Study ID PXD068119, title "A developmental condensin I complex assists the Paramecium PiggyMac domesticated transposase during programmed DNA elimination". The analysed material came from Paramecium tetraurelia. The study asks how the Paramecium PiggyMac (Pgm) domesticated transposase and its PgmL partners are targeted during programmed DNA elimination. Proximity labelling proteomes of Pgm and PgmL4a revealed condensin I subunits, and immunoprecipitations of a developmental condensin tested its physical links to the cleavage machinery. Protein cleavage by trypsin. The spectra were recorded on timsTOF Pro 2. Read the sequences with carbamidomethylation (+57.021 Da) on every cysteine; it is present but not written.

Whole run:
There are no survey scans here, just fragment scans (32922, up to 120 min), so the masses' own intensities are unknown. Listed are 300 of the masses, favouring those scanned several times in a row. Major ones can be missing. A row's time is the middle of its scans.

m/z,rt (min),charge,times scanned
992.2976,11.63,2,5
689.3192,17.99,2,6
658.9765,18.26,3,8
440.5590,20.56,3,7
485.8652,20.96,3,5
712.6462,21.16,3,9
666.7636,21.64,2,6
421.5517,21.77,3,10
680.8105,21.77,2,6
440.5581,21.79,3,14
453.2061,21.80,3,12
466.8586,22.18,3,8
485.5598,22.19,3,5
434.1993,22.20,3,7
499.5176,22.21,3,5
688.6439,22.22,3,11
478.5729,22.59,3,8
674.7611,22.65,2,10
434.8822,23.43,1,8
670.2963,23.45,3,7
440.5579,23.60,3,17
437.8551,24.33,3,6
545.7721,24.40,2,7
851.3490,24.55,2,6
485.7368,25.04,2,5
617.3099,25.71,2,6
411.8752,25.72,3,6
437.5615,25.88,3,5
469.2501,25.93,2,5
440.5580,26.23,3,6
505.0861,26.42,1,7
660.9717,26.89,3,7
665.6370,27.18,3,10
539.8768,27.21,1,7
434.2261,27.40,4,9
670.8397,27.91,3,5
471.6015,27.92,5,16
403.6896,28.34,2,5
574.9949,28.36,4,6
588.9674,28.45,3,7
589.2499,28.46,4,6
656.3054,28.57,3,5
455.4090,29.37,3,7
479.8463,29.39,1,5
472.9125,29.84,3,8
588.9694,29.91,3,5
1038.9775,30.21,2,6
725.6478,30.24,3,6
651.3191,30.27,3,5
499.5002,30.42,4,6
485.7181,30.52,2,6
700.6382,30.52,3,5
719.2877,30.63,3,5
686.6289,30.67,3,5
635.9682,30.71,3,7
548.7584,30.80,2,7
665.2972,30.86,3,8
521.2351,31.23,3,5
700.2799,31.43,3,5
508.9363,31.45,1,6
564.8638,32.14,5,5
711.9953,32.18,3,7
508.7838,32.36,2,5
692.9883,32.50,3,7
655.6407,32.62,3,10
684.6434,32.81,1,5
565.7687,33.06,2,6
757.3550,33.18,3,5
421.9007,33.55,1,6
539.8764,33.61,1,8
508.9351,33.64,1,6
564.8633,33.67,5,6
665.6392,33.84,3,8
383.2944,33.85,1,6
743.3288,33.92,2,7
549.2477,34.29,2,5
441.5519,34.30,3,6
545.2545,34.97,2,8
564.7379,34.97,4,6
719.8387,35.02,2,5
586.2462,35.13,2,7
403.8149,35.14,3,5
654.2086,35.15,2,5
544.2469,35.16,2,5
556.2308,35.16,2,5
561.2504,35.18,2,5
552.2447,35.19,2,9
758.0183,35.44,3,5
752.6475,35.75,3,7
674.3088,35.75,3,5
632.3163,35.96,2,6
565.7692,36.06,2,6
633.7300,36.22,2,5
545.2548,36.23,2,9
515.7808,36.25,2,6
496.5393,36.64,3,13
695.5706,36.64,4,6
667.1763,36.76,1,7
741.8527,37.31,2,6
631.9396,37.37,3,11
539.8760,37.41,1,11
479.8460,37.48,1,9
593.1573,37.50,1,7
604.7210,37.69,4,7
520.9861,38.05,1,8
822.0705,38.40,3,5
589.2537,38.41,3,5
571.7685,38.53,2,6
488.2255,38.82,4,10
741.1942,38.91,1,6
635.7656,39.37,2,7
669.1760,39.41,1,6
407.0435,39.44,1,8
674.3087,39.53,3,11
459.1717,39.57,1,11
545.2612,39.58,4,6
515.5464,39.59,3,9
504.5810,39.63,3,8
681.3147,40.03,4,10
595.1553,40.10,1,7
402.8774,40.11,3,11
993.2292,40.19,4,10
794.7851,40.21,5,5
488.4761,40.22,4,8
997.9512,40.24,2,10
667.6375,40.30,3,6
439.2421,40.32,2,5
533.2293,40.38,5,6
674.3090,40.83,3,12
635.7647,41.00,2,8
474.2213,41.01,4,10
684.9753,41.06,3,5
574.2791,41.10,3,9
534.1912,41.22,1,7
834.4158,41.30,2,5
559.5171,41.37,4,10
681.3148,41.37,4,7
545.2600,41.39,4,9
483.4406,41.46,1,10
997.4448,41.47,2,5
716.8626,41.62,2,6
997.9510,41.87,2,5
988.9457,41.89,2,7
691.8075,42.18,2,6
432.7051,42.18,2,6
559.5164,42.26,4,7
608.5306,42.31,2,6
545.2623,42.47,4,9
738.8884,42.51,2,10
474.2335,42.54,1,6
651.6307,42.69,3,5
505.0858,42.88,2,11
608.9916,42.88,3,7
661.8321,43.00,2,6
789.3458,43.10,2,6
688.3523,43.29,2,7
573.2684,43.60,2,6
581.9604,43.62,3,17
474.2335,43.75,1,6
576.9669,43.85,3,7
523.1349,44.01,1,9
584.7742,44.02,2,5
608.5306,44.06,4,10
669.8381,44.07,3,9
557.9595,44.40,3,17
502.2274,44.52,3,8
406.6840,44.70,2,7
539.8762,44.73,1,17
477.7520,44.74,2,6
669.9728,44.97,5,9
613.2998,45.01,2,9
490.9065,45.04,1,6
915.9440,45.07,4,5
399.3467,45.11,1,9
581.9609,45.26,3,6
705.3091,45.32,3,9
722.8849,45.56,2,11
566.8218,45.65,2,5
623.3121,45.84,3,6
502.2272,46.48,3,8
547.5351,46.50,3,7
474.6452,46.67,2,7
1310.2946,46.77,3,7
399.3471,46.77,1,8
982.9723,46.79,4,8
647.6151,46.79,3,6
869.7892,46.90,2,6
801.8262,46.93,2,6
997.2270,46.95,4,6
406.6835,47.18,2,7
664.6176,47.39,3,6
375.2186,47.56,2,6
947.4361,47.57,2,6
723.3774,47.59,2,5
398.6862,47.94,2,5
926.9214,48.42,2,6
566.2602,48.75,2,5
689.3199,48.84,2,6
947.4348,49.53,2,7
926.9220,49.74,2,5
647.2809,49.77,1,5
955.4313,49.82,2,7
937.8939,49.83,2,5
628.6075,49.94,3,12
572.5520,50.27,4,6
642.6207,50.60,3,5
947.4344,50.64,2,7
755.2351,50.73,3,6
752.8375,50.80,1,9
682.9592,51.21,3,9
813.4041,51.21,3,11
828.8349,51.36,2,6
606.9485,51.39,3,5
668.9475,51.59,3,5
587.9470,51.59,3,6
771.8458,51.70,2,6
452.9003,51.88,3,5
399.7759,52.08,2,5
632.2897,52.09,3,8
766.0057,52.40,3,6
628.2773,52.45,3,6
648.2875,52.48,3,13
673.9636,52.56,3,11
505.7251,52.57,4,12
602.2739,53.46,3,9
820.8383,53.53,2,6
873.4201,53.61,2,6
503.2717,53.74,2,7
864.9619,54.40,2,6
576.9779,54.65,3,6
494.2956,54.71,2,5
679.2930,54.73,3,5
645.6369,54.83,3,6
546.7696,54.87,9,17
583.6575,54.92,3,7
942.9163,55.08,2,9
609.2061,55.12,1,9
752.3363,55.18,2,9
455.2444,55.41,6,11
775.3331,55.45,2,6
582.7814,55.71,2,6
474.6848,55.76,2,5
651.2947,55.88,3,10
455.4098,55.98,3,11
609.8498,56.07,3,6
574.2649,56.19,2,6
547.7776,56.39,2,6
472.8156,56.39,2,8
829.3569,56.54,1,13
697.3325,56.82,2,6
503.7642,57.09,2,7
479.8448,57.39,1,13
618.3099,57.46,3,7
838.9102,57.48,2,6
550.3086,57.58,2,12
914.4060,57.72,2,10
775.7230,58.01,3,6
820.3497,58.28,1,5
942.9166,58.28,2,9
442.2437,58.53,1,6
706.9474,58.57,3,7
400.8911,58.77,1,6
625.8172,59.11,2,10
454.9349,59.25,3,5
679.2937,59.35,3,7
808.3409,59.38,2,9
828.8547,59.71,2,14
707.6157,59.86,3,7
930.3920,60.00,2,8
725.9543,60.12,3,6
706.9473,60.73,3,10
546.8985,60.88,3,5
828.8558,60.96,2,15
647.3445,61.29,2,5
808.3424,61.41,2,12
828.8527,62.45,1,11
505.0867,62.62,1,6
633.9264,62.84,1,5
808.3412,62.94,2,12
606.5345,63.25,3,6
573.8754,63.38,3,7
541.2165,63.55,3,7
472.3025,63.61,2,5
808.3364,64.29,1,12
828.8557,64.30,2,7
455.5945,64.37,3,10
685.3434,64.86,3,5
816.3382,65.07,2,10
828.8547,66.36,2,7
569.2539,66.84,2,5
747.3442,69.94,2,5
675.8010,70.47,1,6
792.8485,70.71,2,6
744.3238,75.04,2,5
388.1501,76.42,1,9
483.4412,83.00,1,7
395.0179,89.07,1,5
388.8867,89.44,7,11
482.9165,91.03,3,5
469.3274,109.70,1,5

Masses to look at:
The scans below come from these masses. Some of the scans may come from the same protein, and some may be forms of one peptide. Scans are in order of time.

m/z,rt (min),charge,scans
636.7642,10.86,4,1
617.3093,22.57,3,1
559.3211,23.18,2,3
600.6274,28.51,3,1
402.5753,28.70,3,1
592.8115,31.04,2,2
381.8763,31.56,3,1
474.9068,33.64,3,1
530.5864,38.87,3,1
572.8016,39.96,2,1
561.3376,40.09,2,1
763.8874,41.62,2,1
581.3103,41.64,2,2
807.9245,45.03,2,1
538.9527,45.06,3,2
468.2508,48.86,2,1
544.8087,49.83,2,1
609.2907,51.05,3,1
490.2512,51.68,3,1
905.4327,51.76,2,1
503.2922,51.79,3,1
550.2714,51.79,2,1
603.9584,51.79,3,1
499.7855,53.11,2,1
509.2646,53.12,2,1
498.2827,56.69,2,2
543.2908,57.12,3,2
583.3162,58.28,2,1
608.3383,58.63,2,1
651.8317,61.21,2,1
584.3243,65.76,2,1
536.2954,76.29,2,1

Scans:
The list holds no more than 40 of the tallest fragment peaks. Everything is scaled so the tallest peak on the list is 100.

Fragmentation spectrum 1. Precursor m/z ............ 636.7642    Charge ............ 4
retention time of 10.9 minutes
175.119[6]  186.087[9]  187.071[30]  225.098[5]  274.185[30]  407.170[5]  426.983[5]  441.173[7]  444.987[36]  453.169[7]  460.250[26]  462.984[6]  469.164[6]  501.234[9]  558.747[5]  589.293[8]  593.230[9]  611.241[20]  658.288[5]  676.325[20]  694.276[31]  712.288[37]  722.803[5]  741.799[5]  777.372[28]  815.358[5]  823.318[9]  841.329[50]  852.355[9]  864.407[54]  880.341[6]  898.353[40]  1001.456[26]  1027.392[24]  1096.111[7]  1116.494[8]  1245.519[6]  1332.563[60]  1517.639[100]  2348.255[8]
Possible sequences:
1. AEDHGTTEGEGQSEDHSTSEGEVR, 0.99
From: Uncharacterized protein (GSPATT00027625001, A0BDH9)
Peak annotations: 175.119 y1, 186.087 int. GQ, 187.071 int. EG, 225.098 int. HS, 274.185 y2, 441.173 int. DHST, 453.169 b4, 460.250 y4, 469.164 int. SEDH, 501.234 y9 2+, 558.747 y10 2+, 589.293 y5, 593.230 b6-H2O, 611.241 b6, 676.325 y6, 694.276 b7-H2O, 712.288 b7, 777.372 y7, 823.318 b8-H2O, 841.329 b8, 852.355 y16 2+, 864.407 y8, 880.341 b9-H2O, 898.353 b9, 1001.456 y9, 1027.392 b10, 1116.494 y10, 1245.519 y11, 1332.563 y12, 1517.639 y14

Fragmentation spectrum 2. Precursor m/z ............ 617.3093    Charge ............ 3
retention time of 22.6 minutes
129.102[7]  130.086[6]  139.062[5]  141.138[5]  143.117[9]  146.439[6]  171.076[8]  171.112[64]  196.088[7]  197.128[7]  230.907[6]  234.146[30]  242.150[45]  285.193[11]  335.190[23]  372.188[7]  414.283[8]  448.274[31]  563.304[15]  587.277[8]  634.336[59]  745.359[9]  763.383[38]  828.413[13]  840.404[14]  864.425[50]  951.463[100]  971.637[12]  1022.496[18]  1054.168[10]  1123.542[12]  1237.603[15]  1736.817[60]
Possible sequences:
1. IGAAGDKNTASTEADLTSK, 0.99
From: 60S ribosomal protein L3 (GSPATT00002362001, A0DGR6)
Peak annotations: 129.102 y1-H2O, 130.086 y1-NH3, 143.117 a2, 171.112 b2, 234.146 y2, 242.150 b3, 335.190 y3, 372.188 int. AGDK, 448.274 y4, 563.304 y5, 634.336 y6, 745.359 y7-H2O, 763.383 y7, 828.413 b9, 840.404 y17 2+, 864.425 y8, 951.463 y9, 1022.496 y10, 1123.542 y11, 1237.603 y12, 1736.817 y18

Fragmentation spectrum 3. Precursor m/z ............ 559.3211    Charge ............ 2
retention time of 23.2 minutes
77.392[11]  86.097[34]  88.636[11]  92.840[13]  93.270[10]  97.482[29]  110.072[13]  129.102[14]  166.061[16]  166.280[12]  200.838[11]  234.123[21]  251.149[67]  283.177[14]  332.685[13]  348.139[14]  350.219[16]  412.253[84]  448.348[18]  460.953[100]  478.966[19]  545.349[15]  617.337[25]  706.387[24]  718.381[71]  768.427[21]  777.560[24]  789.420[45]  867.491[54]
Possible sequences:
1. IHVNELPPAK, 0.90
From: Jacalin-type lectin domain-containing protein (GSPATT00010996001, A0CVL1)
Peak annotations: 86.097 imm. L/I, 110.072 imm. H, 129.102 y1-H2O, 251.149 b2, 350.219 b3, 412.253 y4, 706.387 b6, 768.427 y7, 867.491 y8

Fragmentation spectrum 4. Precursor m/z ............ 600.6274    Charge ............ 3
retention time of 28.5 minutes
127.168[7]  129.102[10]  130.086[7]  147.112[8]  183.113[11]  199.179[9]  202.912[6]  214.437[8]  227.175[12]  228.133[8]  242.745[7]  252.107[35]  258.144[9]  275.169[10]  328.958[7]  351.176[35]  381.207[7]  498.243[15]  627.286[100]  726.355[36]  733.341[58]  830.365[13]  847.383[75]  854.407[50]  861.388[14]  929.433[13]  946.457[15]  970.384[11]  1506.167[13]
Possible sequences:
1. NHVFEVQVNGGNTEQK, 0.99
From: 60S ribosomal protein L3 (GSPATT00002362001, A0DGR6)
Peak annotations: 129.102 y1-H2O, 130.086 y1-NH3, 147.112 y1, 228.133 int. VQ, 252.107 b2, 258.144 y2-NH3, 275.169 y2, 351.176 b3, 498.243 b4, 627.286 b5, 726.355 b6, 733.341 y7, 830.365 y8-NH3, 847.383 y8, 854.407 b7, 929.433 y9-NH3, 946.457 y9

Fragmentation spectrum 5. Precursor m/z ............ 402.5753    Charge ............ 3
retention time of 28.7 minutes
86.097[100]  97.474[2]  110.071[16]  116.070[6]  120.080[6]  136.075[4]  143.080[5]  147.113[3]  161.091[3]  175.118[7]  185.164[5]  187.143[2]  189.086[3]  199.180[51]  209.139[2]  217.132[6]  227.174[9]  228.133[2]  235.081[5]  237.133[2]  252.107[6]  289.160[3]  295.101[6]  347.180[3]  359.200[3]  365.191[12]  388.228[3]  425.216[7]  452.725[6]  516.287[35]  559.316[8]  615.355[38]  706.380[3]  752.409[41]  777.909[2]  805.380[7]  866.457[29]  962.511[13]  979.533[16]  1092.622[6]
Possible sequences:
1. LIINHVQVNR, 0.99
From: Large ribosomal subunit protein uL22 (GSPATT00011273001, A0CXX4)
Peak annotations: 86.097 imm. L/I, 110.071 imm. H, 175.118 y1, 199.180 a2, 209.139 int. HV-CO, 227.174 b2, 228.133 int. IN, 237.133 int. HV, 252.107 int. NH, 289.160 y2, 365.191 int. INH, 388.228 y3, 425.216 y7-NH3 2+, 516.287 y4, 615.355 y5, 752.409 y6, 866.457 y7, 962.511 y8-NH3, 979.533 y8, 1092.622 y9

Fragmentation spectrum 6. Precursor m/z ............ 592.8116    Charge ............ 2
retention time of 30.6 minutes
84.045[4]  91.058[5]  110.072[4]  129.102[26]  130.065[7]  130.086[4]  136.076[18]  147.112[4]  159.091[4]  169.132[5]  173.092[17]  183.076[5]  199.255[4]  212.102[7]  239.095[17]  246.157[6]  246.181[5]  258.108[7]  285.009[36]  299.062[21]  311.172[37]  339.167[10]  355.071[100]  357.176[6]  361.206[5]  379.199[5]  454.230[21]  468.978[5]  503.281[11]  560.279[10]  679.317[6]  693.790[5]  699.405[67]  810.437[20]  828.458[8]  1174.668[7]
Possible sequences:
1. EAGVEPVAADVK, 0.99
From: 60S acidic ribosomal protein P2 (GSPATT00005315001, A0BPU8)
Peak annotations: 84.045 imm. E-H2O, 129.102 y1-H2O, 130.086 y1-NH3, 147.112 y1, 173.092 a2, 183.076 b2-H2O, 246.181 y2, 258.108 b3, 339.167 b4-H2O, 357.176 b4, 361.206 y3, 454.230 int. PVAAD, 503.281 y5, 699.405 y7, 810.437 y8-H2O

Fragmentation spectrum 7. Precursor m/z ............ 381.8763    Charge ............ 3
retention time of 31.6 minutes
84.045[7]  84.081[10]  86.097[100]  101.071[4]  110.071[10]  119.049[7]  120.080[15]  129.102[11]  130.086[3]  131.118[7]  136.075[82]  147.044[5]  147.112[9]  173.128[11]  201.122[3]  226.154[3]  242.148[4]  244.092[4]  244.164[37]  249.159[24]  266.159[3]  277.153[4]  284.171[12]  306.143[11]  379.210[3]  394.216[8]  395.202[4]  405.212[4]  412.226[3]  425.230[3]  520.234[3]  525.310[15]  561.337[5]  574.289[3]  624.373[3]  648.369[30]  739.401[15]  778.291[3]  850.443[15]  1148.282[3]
Possible sequences:
1. YLQDVLQHK, 0.99
From: Large ribosomal subunit protein uL22 (GSPATT00011273001, A0CXX4)
Peak annotations: 84.045 imm. Q-NH3, 84.081 imm. K-NH3, 86.097 imm. L/I, 101.071 imm. Q, 110.071 imm. H, 129.102 y1-H2O, 130.086 y1-NH3, 136.075 imm. Y, 147.112 y1, 242.148 int. LQ, 244.092 int. QD, 249.159 a2, 266.159 y2-H2O, 277.153 b2, 284.171 y2, 394.216 y3-H2O, 395.202 y3-NH3, 405.212 b3, 412.226 y3, 425.230 y7-H2O 2+, 520.234 b4, 525.310 y4, 624.373 y5, 739.401 y6, 850.443 y7-NH3

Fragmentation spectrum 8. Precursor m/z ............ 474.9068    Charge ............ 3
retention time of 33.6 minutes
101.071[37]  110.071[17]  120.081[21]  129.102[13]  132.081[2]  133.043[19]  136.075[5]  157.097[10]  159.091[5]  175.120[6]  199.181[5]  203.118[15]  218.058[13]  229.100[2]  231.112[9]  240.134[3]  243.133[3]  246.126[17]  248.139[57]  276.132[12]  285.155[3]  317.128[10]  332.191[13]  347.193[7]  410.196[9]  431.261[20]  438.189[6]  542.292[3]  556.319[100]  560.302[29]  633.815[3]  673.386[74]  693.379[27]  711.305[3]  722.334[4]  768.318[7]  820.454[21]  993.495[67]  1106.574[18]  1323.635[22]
Possible sequences:
1. VGCIGGWHPANVR, 0.99
From: 60S ribosomal protein L3 (GSPATT00002362001, A0DGR6)
Peak annotations: 110.071 imm. H, 129.102 a2, 133.043 imm. C(cam), 157.097 b2, 159.091 imm. W, 175.120 y1, 218.058 int. GC, 285.155 int. ANV, 317.128 b3, 347.193 y6 2+, 438.189 int. GGWH, 556.319 y5, 633.815 y11 2+, 693.379 y6, 993.495 y9, 1106.574 y10, 1323.635 y12

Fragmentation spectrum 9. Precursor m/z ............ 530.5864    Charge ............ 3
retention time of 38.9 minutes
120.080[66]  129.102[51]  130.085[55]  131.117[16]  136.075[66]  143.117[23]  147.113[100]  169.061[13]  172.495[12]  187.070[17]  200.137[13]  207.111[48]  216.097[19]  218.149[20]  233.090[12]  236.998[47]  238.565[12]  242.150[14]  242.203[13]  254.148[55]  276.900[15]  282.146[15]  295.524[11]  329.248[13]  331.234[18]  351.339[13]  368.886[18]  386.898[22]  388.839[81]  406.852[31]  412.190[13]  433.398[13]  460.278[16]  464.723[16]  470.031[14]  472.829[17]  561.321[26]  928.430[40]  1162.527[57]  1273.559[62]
Possible sequences:
1. EGLQSFDDHTELAK, 0.99
From: a variant or close relative of Jacalin-type lectin domain-containing protein (GSPATT00010996001, A0CVL1)
Peak annotations: 120.080 imm. F, 129.102 y1-H2O, 130.085 y1-NH3, 147.113 y1, 169.061 b2-H2O, 187.070 b2, 200.137 y2-H2O, 216.097 int. QS, 218.149 y2, 242.150 int. LQ, 282.146 b3-H2O, 331.234 y3, 460.278 y4, 464.723 y8 2+, 561.321 y5, 928.430 y8, 1162.527 y10, 1273.559 y11-NH3

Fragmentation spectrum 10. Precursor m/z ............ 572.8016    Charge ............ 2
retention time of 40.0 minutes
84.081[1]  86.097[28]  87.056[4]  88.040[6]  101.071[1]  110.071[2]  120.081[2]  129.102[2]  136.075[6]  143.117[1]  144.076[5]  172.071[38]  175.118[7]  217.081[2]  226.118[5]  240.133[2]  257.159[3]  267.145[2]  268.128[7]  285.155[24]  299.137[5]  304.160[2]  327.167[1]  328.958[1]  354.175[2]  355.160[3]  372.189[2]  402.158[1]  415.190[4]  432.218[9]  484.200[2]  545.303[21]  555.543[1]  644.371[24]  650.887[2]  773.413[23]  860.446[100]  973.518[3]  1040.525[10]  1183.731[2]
Possible sequences:
1. NGLSEVIQER, 0.99
From: Single-stranded DNA binding protein Ssb-like OB fold domain-containing protein (GSPATT00033846001, A0C0Q3)
Peak annotations: 86.097 imm. L/I, 87.056 a1, 101.071 imm. Q, 144.076 a2, 172.071 b2, 175.118 y1, 217.081 int. SE, 257.159 a3, 267.145 b3-H2O, 268.128 b3-NH3, 285.155 b3, 304.160 y2, 354.175 b4-H2O, 355.160 b4-NH3, 372.189 b4, 415.190 y3-NH3, 432.218 y3, 484.200 b5-NH3, 545.303 y4, 644.371 y5, 773.413 y6, 860.446 y7

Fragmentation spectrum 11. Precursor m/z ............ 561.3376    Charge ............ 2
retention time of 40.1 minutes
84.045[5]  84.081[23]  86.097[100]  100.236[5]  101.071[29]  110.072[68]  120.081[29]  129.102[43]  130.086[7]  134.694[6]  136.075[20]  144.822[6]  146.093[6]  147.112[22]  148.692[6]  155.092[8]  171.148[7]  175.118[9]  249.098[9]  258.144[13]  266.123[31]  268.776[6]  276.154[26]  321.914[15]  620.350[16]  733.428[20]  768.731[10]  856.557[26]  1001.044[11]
Possible sequences:
1. HQLLQIIEK, 0.98
From: Uncharacterized protein (GSPATT00010315001, A0CTG4)
Peak annotations: 84.045 imm. E-H2O, 84.081 imm. K-NH3, 86.097 imm. L/I, 101.071 imm. Q, 110.072 imm. H, 129.102 y1-H2O, 130.086 y1-NH3, 147.112 y1, 249.098 b2-NH3, 258.144 y2-H2O, 266.123 b2, 276.154 y2, 620.350 b5, 733.428 b6, 856.557 y7

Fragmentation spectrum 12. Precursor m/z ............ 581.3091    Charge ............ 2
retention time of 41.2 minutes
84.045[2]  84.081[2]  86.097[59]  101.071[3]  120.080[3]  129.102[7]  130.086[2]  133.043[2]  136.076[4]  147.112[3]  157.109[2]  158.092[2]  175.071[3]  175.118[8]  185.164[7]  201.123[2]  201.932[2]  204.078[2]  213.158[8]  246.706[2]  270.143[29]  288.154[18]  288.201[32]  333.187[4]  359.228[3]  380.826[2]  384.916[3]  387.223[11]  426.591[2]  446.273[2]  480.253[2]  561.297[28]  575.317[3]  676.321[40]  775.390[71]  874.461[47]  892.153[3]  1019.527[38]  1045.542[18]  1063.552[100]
Possible sequences:
1. SSIVVDGTDIR, 0.99
From: Fumarylacetoacetase (GSPATT00029655001, A0BKF7)
Peak annotations: 86.097 imm. L/I, 157.109 y1-H2O, 158.092 y1-NH3, 175.071 b2, 175.118 y1, 185.164 int. IV-CO, 201.123 int. SI, 213.158 int. IV, 270.143 b3-H2O, 288.154 b3, 288.201 y2, 359.228 a4, 387.223 b4, 561.297 y5, 676.321 y6, 775.390 y7, 874.461 y8

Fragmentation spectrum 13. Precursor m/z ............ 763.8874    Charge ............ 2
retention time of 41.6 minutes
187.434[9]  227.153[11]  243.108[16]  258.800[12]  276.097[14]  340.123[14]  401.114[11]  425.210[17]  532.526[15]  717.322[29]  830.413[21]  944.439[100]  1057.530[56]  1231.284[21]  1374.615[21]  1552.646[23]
Possible sequences:
1. QNNILNLGNENQR, 0.90
From: Uncharacterized protein (GSPATT00017000001, A0DHU6)
Peak annotations: 243.108 b2, 340.123 b3-NH3, 717.322 y6, 830.413 y7, 944.439 y8, 1057.530 y9

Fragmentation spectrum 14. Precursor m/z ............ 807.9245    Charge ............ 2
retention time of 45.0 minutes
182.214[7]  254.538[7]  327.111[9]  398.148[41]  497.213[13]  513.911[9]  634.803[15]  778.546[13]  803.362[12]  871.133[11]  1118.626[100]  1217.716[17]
Possible sequences:
1. (+42.01)-M(+15.99)HAVPEHVTIGLPR, 0.60
From: Jacalin-type lectin domain-containing protein (GSPATT00010996001, A0CVL1), if the peptide is right
Peak annotations: 327.111 b2, 398.148 b3, 497.213 b4, 1118.626 y10

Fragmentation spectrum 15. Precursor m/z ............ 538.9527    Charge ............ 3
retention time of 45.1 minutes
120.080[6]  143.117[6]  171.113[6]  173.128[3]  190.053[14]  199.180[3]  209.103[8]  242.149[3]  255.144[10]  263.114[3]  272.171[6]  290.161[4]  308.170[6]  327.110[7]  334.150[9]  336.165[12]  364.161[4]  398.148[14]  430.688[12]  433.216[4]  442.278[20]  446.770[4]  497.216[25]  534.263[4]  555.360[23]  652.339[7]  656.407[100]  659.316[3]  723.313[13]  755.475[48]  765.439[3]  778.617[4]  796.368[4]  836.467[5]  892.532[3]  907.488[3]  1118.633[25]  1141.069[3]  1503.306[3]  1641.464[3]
Possible sequences:
1. (+42.01)-M(+15.99)HAVPEHVTIGLPR, 0.99
From: Jacalin-type lectin domain-containing protein (GSPATT00010996001, A0CVL1)
Peak annotations: 143.117 int. AV-CO, 171.113 int. AV, 190.053 b1, 209.103 int. HA, 255.144 y2-NH3, 263.114 b2-CH4SO, 272.171 y2, 308.170 int. HAV, 327.110 b2, 334.150 b3-CH4SO, 364.161 int. PEH, 398.148 b3, 430.688 b7 2+, 433.216 b4-CH4SO, 442.278 y4, 446.770 y8 2+, 497.216 b4, 555.360 y5, 656.407 y6, 659.316 b6-CH4SO, 723.313 b6, 755.475 y7, 796.368 b7-CH4SO, 892.532 y8, 1118.633 y10

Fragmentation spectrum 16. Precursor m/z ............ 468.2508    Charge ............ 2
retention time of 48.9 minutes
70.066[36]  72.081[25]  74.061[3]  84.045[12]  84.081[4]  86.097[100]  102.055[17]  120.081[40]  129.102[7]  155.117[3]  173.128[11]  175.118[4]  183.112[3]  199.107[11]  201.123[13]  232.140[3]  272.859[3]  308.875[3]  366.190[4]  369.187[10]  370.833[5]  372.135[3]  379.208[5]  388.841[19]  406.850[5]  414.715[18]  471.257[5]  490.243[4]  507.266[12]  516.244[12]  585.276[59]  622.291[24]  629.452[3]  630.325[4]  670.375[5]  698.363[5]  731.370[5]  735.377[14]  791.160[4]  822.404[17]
Possible sequences:
1. LSLDQFGR, 0.99
From: Single-stranded DNA binding protein Ssb-like OB fold domain-containing protein (GSPATT00033846001, A0C0Q3)
Peak annotations: 84.045 imm. Q-NH3, 86.097 imm. L/I, 120.081 imm. F, 173.128 a2, 175.118 y1, 183.112 b2-H2O, 201.123 b2, 232.140 y2, 379.208 y3, 490.243 y4-NH3, 507.266 y4, 622.291 y5, 735.377 y6, 822.404 y7

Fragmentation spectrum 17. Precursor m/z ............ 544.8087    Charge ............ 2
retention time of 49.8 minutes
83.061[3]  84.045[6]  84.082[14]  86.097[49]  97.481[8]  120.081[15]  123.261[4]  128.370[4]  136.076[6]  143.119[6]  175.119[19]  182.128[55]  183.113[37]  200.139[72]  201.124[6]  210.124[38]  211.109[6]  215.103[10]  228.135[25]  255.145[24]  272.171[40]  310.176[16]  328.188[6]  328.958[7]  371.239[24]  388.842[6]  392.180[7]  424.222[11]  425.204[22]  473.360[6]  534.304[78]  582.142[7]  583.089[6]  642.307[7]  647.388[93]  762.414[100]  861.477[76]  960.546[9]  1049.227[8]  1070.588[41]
Possible sequences:
1. QVVDIYVPR, 0.99
From: 40S ribosomal protein S21 (GSPATT00016116001, A0C1X5)
Peak annotations: 84.045 imm. Q-NH3, 86.097 imm. L/I, 136.076 imm. Y, 175.119 y1, 200.139 a2, 210.124 b2-H2O, 211.109 b2-NH3, 215.103 int. VD, 228.135 b2, 255.145 y2-NH3, 272.171 y2, 310.176 b3-NH3, 328.188 int. VDI, 371.239 y3, 392.180 int. DIY, 424.222 b4-H2O, 425.204 b4-NH3, 534.304 y4, 647.388 y5, 762.414 y6, 861.477 y7, 960.546 y8

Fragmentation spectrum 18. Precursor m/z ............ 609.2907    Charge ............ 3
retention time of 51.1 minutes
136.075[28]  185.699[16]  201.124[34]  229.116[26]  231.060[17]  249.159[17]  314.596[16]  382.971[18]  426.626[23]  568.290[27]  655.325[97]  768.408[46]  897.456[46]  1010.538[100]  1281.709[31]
Possible sequences:
1. IDDDDEILEISGHAGAR, 0.90
From: Jacalin-type lectin domain-containing protein (GSPATT00010996001, A0CVL1)
Peak annotations: 201.124 a2, 229.116 b2, 231.060 int. DD, 568.290 y6, 655.325 y7, 768.408 y8, 897.456 y9, 1010.538 y10

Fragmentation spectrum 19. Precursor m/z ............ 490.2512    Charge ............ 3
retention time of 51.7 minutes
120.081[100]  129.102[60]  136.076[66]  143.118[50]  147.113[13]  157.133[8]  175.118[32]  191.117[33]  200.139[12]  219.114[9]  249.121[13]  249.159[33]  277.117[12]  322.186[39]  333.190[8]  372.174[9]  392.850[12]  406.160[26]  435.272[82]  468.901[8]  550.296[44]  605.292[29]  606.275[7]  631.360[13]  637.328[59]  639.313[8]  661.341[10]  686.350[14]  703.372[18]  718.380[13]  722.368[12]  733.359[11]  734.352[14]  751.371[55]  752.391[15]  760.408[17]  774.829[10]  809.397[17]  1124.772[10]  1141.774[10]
Possible sequences:
1. AKFEELNSDLFR, 0.98
From: ER-type hsp70 (Hsp70Pt09, Q3SE33)
Peak annotations: 120.081 imm. F, 175.118 y1, 200.139 b2, 249.121 int. FE-CO, 277.117 int. FE, 322.186 y2, 372.174 int. EEL, 406.160 int. FEE, 435.272 y3, 550.296 y4, 605.292 b5, 637.328 y5, 718.380 b6, 733.359 y6-H2O, 734.352 y6-NH3, 751.371 y6

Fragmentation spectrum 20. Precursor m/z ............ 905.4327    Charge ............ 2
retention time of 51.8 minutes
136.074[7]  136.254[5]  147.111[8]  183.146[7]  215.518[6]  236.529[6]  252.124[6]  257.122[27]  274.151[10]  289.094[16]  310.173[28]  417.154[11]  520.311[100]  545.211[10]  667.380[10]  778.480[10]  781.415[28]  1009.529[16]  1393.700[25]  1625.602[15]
Possible sequences:
1. AGQCGAQQEVNFPLYK, 0.99
From: Uncharacterized protein (GSPATT00008291001, A0CLZ5)
Peak annotations: 136.074 imm. Y, 147.111 y1, 257.122 b3, 289.094 int. QC, 310.173 y2, 417.154 b4, 520.311 y4, 545.211 b6, 667.380 y5, 781.415 y6, 1009.529 y8, 1393.700 y12

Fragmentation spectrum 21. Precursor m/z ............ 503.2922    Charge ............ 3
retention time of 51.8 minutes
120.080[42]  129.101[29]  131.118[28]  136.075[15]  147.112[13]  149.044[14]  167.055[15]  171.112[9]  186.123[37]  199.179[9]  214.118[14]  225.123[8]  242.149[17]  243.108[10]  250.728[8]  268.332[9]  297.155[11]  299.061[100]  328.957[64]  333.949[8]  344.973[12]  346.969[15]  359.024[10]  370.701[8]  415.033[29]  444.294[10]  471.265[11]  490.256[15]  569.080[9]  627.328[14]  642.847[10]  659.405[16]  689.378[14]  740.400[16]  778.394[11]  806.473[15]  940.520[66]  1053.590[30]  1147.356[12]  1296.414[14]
Possible sequences:
1. IQNVLSLLHQQSK, 0.95
From: 2-oxoglutarate dehydrogenase, mitochondrial (PTMB.81, Q6BGE2)
Peak annotations: 129.101 y1-H2O, 147.112 y1, 225.123 b2-NH3, 242.149 b2, 370.701 y6 2+, 490.256 y4, 627.328 y5, 689.378 y12-NH3 2+, 740.400 y6, 940.520 y8, 1053.590 y9

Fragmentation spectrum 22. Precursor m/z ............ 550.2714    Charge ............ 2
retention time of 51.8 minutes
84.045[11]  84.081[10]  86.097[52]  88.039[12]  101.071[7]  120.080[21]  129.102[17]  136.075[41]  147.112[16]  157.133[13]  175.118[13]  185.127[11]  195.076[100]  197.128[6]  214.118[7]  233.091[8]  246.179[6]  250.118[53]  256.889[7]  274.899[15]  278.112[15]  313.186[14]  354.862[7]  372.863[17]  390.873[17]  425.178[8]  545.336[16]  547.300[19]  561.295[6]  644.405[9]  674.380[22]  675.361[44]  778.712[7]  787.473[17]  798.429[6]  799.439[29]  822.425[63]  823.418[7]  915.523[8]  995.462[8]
Possible sequences:
1. NYFQLCVR, 0.90
From: Uncharacterized protein (GSPATT00012342001, A0D1A1)
Peak annotations: 84.045 imm. Q-NH3, 86.097 imm. L/I, 101.071 imm. Q, 120.080 imm. F, 136.075 imm. Y, 175.118 y1, 250.118 a2, 278.112 b2, 425.178 b3, 547.300 y4, 675.361 y5, 822.425 y6
Likely interfering peptide: ALQILREEK [z=2] - 147.112 y1, 185.127 b2, 313.186 b3, 561.295 y4, 674.380 y5, 915.523 y7

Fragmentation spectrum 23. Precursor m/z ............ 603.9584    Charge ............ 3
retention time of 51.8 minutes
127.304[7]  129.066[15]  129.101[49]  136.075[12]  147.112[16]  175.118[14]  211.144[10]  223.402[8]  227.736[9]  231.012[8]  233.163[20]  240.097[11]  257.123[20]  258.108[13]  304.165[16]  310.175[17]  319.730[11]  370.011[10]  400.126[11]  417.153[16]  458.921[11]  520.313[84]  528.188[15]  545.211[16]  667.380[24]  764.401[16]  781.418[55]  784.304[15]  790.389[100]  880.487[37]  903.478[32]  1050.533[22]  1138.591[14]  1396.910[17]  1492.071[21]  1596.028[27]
Same neutral mass as scan 20, in a different charge state and at about the same time. Recurring here: scan 20's b3, b4, b6, y1, y2, y4, y5 and y6.
Possible sequences:
1. AGQCGAQQEVNFPLYK, 0.99
From: Uncharacterized protein (GSPATT00008291001, A0CLZ5)
Peak annotations: 129.066 b2, 129.101 y1-H2O, 136.075 imm. Y, 147.112 y1, 211.144 int. PL, 240.097 b3-NH3, 257.123 b3, 258.108 int. QE, 310.175 y2, 400.126 b4-NH3, 417.153 b4, 520.313 y4, 528.188 b6-NH3, 545.211 b6, 667.380 y5, 764.401 y6-NH3, 781.418 y6, 784.304 b8-NH3, 880.487 y7

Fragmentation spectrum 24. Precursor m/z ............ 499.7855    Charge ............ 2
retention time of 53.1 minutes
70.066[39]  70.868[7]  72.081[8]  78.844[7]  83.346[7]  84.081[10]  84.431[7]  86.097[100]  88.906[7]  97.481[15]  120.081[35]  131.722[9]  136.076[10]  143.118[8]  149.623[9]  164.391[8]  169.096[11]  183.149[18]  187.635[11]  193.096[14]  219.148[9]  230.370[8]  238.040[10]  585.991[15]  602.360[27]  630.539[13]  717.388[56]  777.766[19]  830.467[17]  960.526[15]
Possible sequences:
1. APLDSLLNR, 0.70
From: Acyl-coenzyme A oxidase (GSPATT00026413001, A0EFJ9), if the peptide is right
Peak annotations: 70.066 imm. P, 86.097 imm. L/I, 169.096 b2, 602.360 y5, 717.388 y6, 830.467 y7

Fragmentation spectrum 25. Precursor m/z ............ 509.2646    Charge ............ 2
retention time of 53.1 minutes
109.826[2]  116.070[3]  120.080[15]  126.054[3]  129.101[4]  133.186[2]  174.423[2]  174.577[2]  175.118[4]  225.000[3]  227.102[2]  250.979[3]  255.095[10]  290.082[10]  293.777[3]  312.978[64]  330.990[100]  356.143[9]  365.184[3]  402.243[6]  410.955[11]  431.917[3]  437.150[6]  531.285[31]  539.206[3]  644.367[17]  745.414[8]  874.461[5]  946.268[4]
Possible sequences:
1. (+42.01)-TETIENLR, 0.99
From: glutamine synthetase (GSPATT00037957001, A0CFF1)
Peak annotations: 116.070 a1, 175.118 y1, 255.095 b2-H2O, 356.143 b3-H2O, 402.243 y3, 531.285 y4, 644.367 y5, 745.414 y6, 874.461 y7

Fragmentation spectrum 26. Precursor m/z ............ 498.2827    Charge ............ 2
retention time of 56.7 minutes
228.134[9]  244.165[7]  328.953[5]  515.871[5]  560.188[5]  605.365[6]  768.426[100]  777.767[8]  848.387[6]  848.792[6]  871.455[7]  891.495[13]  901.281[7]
Possible sequences:
1. NIYLTFPK, 0.70
From: Selenoprotein T (GSPATT00028888001, A0BH36), if the peptide is right
Peak annotations: 228.134 b2, 244.165 y2, 605.365 y5, 768.426 y6

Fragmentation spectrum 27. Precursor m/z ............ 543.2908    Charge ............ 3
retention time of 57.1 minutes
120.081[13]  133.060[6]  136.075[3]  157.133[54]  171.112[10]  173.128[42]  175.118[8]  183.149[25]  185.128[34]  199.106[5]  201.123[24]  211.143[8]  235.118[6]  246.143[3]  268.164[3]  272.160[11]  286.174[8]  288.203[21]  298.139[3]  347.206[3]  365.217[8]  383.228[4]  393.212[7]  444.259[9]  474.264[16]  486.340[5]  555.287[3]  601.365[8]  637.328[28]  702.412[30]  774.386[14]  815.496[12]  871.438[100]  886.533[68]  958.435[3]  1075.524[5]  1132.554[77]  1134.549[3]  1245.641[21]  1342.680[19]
Possible sequences:
1. AITPLGGFPHYGEIR, 0.99
From: 60S ribosomal protein L3 (GSPATT00002362001, A0DGR6)
Peak annotations: 120.081 imm. F, 136.075 imm. Y, 157.133 a2, 171.112 int. LG, 175.118 y1, 183.149 int. PL-CO, 185.128 b2, 199.106 int. TP, 211.143 int. PL, 235.118 int. PH, 268.164 b3-H2O, 286.174 b3, 288.203 y2, 365.217 b4-H2O, 383.228 b4, 474.264 y4, 637.328 y5, 774.386 y6, 871.438 y7, 1075.524 y9, 1132.554 y10, 1245.641 y11, 1342.680 y12

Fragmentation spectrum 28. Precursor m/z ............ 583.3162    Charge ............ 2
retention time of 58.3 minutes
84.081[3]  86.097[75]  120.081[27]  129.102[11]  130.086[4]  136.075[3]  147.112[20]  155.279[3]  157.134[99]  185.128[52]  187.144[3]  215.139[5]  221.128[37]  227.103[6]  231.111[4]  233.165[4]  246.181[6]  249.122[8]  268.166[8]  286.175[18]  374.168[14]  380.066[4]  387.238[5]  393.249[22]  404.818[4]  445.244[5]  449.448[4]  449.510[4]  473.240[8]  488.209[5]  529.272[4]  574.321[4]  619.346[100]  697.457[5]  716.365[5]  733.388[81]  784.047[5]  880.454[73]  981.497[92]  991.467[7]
Possible sequences:
1. ALTFNPEFVK, 0.99
From: Uncharacterized protein (GSPATT00002775001, A0DQQ8)
Peak annotations: 84.081 imm. K-NH3, 86.097 imm. L/I, 120.081 imm. F, 129.102 y1-H2O, 130.086 y1-NH3, 147.112 y1, 157.134 a2, 185.128 b2, 187.144 int. LT-CO, 215.139 int. LT, 221.128 int. TF-CO, 227.103 int. PE, 231.111 int. TF-H2O, 246.181 y2, 249.122 int. TF, 268.166 b3-H2O, 286.175 b3, 374.168 int. PEF, 393.249 y3, 473.240 int. PEFV, 529.272 b5-H2O, 619.346 y5, 716.365 y6-NH3, 733.388 y6, 880.454 y7, 981.497 y8

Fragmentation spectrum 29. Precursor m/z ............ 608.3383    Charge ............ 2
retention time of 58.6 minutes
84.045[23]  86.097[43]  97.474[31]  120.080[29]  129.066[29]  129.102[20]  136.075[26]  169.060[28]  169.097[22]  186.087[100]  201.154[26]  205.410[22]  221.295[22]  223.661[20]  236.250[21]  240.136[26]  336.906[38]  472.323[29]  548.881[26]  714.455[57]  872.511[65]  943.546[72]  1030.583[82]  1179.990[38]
Possible sequences:
1. GQSASALEAILR, 0.90
From: 40S ribosomal protein S21 (GSPATT00016116001, A0C1X5)
Peak annotations: 84.045 imm. E-H2O, 86.097 imm. L/I, 169.060 b2-NH3, 186.087 b2, 472.323 y4, 714.455 y6, 872.511 y8, 943.546 y9, 1030.583 y10

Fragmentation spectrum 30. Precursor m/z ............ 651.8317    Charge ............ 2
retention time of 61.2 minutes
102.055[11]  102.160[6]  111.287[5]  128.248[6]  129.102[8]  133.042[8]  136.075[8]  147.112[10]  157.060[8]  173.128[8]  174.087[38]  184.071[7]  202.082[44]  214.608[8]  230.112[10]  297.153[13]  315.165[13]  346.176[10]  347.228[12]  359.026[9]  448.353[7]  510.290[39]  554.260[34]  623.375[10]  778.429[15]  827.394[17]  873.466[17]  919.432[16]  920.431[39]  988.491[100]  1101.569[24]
Possible sequences:
1. NSLDSYIYSIK, 0.99
From: ER-type hsp70 (Hsp70Pt09, Q3SE33)
Peak annotations: 129.102 y1-H2O, 136.075 imm. Y, 147.112 y1, 174.087 a2, 184.071 b2-H2O, 202.082 b2, 297.153 b3-H2O, 315.165 b3, 347.228 y3, 510.290 y4, 623.375 y5, 873.466 y7, 988.491 y8, 1101.569 y9

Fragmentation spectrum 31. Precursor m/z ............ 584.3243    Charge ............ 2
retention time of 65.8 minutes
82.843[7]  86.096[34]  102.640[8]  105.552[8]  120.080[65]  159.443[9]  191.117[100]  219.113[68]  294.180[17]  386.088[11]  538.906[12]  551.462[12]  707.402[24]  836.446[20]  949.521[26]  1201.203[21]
Possible sequences:
1. AFLETAQLFK, 0.90
From: Thioredoxin domain-containing protein (GSPATT00001946001, A0D787)
Peak annotations: 86.096 imm. L/I, 120.080 imm. F, 191.117 a2, 219.113 b2, 294.180 y2, 707.402 y6, 836.446 y7, 949.521 y8

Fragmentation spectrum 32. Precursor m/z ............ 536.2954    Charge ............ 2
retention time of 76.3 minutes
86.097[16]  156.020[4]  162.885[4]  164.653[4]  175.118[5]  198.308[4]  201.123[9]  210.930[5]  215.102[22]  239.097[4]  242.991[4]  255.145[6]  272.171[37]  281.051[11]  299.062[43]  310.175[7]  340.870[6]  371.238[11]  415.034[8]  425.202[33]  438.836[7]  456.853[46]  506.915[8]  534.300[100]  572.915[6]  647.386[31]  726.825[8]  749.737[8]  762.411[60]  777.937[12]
Compared with scan 17, this peptide measures about 17.03 Da lighter. Shared peaks include scan 17's y1, y2, y3, y4, y5 and y6.
Possible sequences:
1. (-17.03)-QVVDIYVPR, 0.99
From: 40S ribosomal protein S21 (GSPATT00016116001, A0C1X5)
Peak annotations: 86.097 imm. L/I, 175.118 y1, 215.102 int. VD, 255.145 y2-NH3, 272.171 y2, 310.175 b3, 371.238 y3, 425.202 b4, 534.300 y4, 647.386 y5, 762.411 y6

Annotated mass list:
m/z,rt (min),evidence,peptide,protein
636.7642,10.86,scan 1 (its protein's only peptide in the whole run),AEDHGTTEGEGQSEDHSTSEGEVR,Uncharacterized protein (A0BDH9) (rests on one peptide)
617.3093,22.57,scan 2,IGAAGDKNTASTEADLTSK,60S ribosomal protein L3 (A0DGR6)
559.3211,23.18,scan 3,IHVNELPPAK,Jacalin-type lectin domain-containing protein (A0CVL1)
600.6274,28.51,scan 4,NHVFEVQVNGGNTEQK,60S ribosomal protein L3 (A0DGR6)
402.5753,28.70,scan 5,LIINHVQVNR,Large ribosomal subunit protein uL22 (A0CXX4)
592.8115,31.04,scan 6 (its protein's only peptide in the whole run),EAGVEPVAADVK,60S acidic ribosomal protein P2 (A0BPU8) (rests on one peptide)
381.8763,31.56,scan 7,YLQDVLQHK,Large ribosomal subunit protein uL22 (A0CXX4)
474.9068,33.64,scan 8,VGCIGGWHPANVR,60S ribosomal protein L3 (A0DGR6)
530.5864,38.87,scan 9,EGLQSFDDHTELAK,a variant or close relative of Jacalin-type lectin domain-containing protein (A0CVL1)
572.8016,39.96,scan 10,NGLSEVIQER,Single-stranded DNA binding protein Ssb-like OB fold domain-containing protein (A0C0Q3)
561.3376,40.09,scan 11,HQLLQIIEK,Uncharacterized protein (A0CTG4)
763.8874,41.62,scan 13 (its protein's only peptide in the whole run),QNNILNLGNENQR,Uncharacterized protein (A0DHU6) (rests on one peptide)
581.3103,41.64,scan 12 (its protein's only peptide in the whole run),SSIVVDGTDIR,Fumarylacetoacetase (A0BKF7) (rests on one peptide)
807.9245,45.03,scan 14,(+42.01)-M(+15.99)HAVPEHVTIGLPR (uncertain),"Jacalin-type lectin domain-containing protein (A0CVL1), if the peptide is right"
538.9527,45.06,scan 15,(+42.01)-M(+15.99)HAVPEHVTIGLPR,Jacalin-type lectin domain-containing protein (A0CVL1)
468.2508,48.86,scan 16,LSLDQFGR,Single-stranded DNA binding protein Ssb-like OB fold domain-containing protein (A0C0Q3)
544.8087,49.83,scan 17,QVVDIYVPR,40S ribosomal protein S21 (A0C1X5)
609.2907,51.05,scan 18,IDDDDEILEISGHAGAR,Jacalin-type lectin domain-containing protein (A0CVL1)
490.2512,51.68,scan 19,AKFEELNSDLFR,Hsp70Pt09
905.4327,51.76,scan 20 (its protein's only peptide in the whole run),AGQCGAQQEVNFPLYK,Uncharacterized protein (A0CLZ5) (rests on one peptide)
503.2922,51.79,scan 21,IQNVLSLLHQQSK,PTMB.81
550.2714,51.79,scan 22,NYFQLCVR,Uncharacterized protein (A0D1A1)
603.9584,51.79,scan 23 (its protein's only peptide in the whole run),AGQCGAQQEVNFPLYK,Uncharacterized protein (A0CLZ5) (rests on one peptide)
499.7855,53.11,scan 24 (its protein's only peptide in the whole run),APLDSLLNR (uncertain),"Acyl-coenzyme A oxidase (A0EFJ9), if the peptide is right (rests on one peptide)"
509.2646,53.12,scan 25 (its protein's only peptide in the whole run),(+42.01)-TETIENLR,glutamine synthetase (A0CFF1) (rests on one peptide)
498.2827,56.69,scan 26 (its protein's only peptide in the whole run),NIYLTFPK (uncertain),"Selenoprotein T (A0BH36), if the peptide is right (rests on one peptide)"
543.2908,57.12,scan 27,AITPLGGFPHYGEIR,60S ribosomal protein L3 (A0DGR6)
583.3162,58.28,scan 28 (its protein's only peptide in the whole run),ALTFNPEFVK,Uncharacterized protein (A0DQQ8) (rests on one peptide)
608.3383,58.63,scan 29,GQSASALEAILR,40S ribosomal protein S21 (A0C1X5)
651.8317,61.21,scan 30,NSLDSYIYSIK,Hsp70Pt09
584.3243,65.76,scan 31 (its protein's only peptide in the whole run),AFLETAQLFK,Thioredoxin domain-containing protein (A0D787) (rests on one peptide)
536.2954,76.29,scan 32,(-17.03)-QVVDIYVPR,40S ribosomal protein S21 (A0C1X5)

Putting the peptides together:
- Scans 2, 4, 8 and 27: 4 peptides of 60S ribosomal protein L3 (GSPATT00002362001, A0DGR6). These scans cover residues 175-190, 248-260 and 284-317 of its 393 residues.
- Scans 3, 9, 15 and 18: 4 peptides of Jacalin-type lectin domain-containing protein (GSPATT00010996001, A0CVL1) or of its close relatives. Scan 14 may belong here too.
- Scans 5 and 7: 2 peptides of Large ribosomal subunit protein uL22 (GSPATT00011273001, A0CXX4). These scans cover residues 48-56 and 113-122 of its 184 residues.
- Scans 10 and 16: 2 peptides of Single-stranded DNA binding protein Ssb-like OB fold domain-containing protein (GSPATT00033846001, A0C0Q3). These scans cover residues 89-98 and 101-108 of its 201 residues.
- Scans 17, 29 and 32: 2 peptides of 40S ribosomal protein S21 (GSPATT00016116001, A0C1X5). These scans cover residues 7-15 and 62-73 of its 82 residues.
- Scans 19 and 30: 2 peptides of ER-type hsp70 (Hsp70Pt09, Q3SE33). These scans cover residues 317-328 and 556-566 of its 649 residues.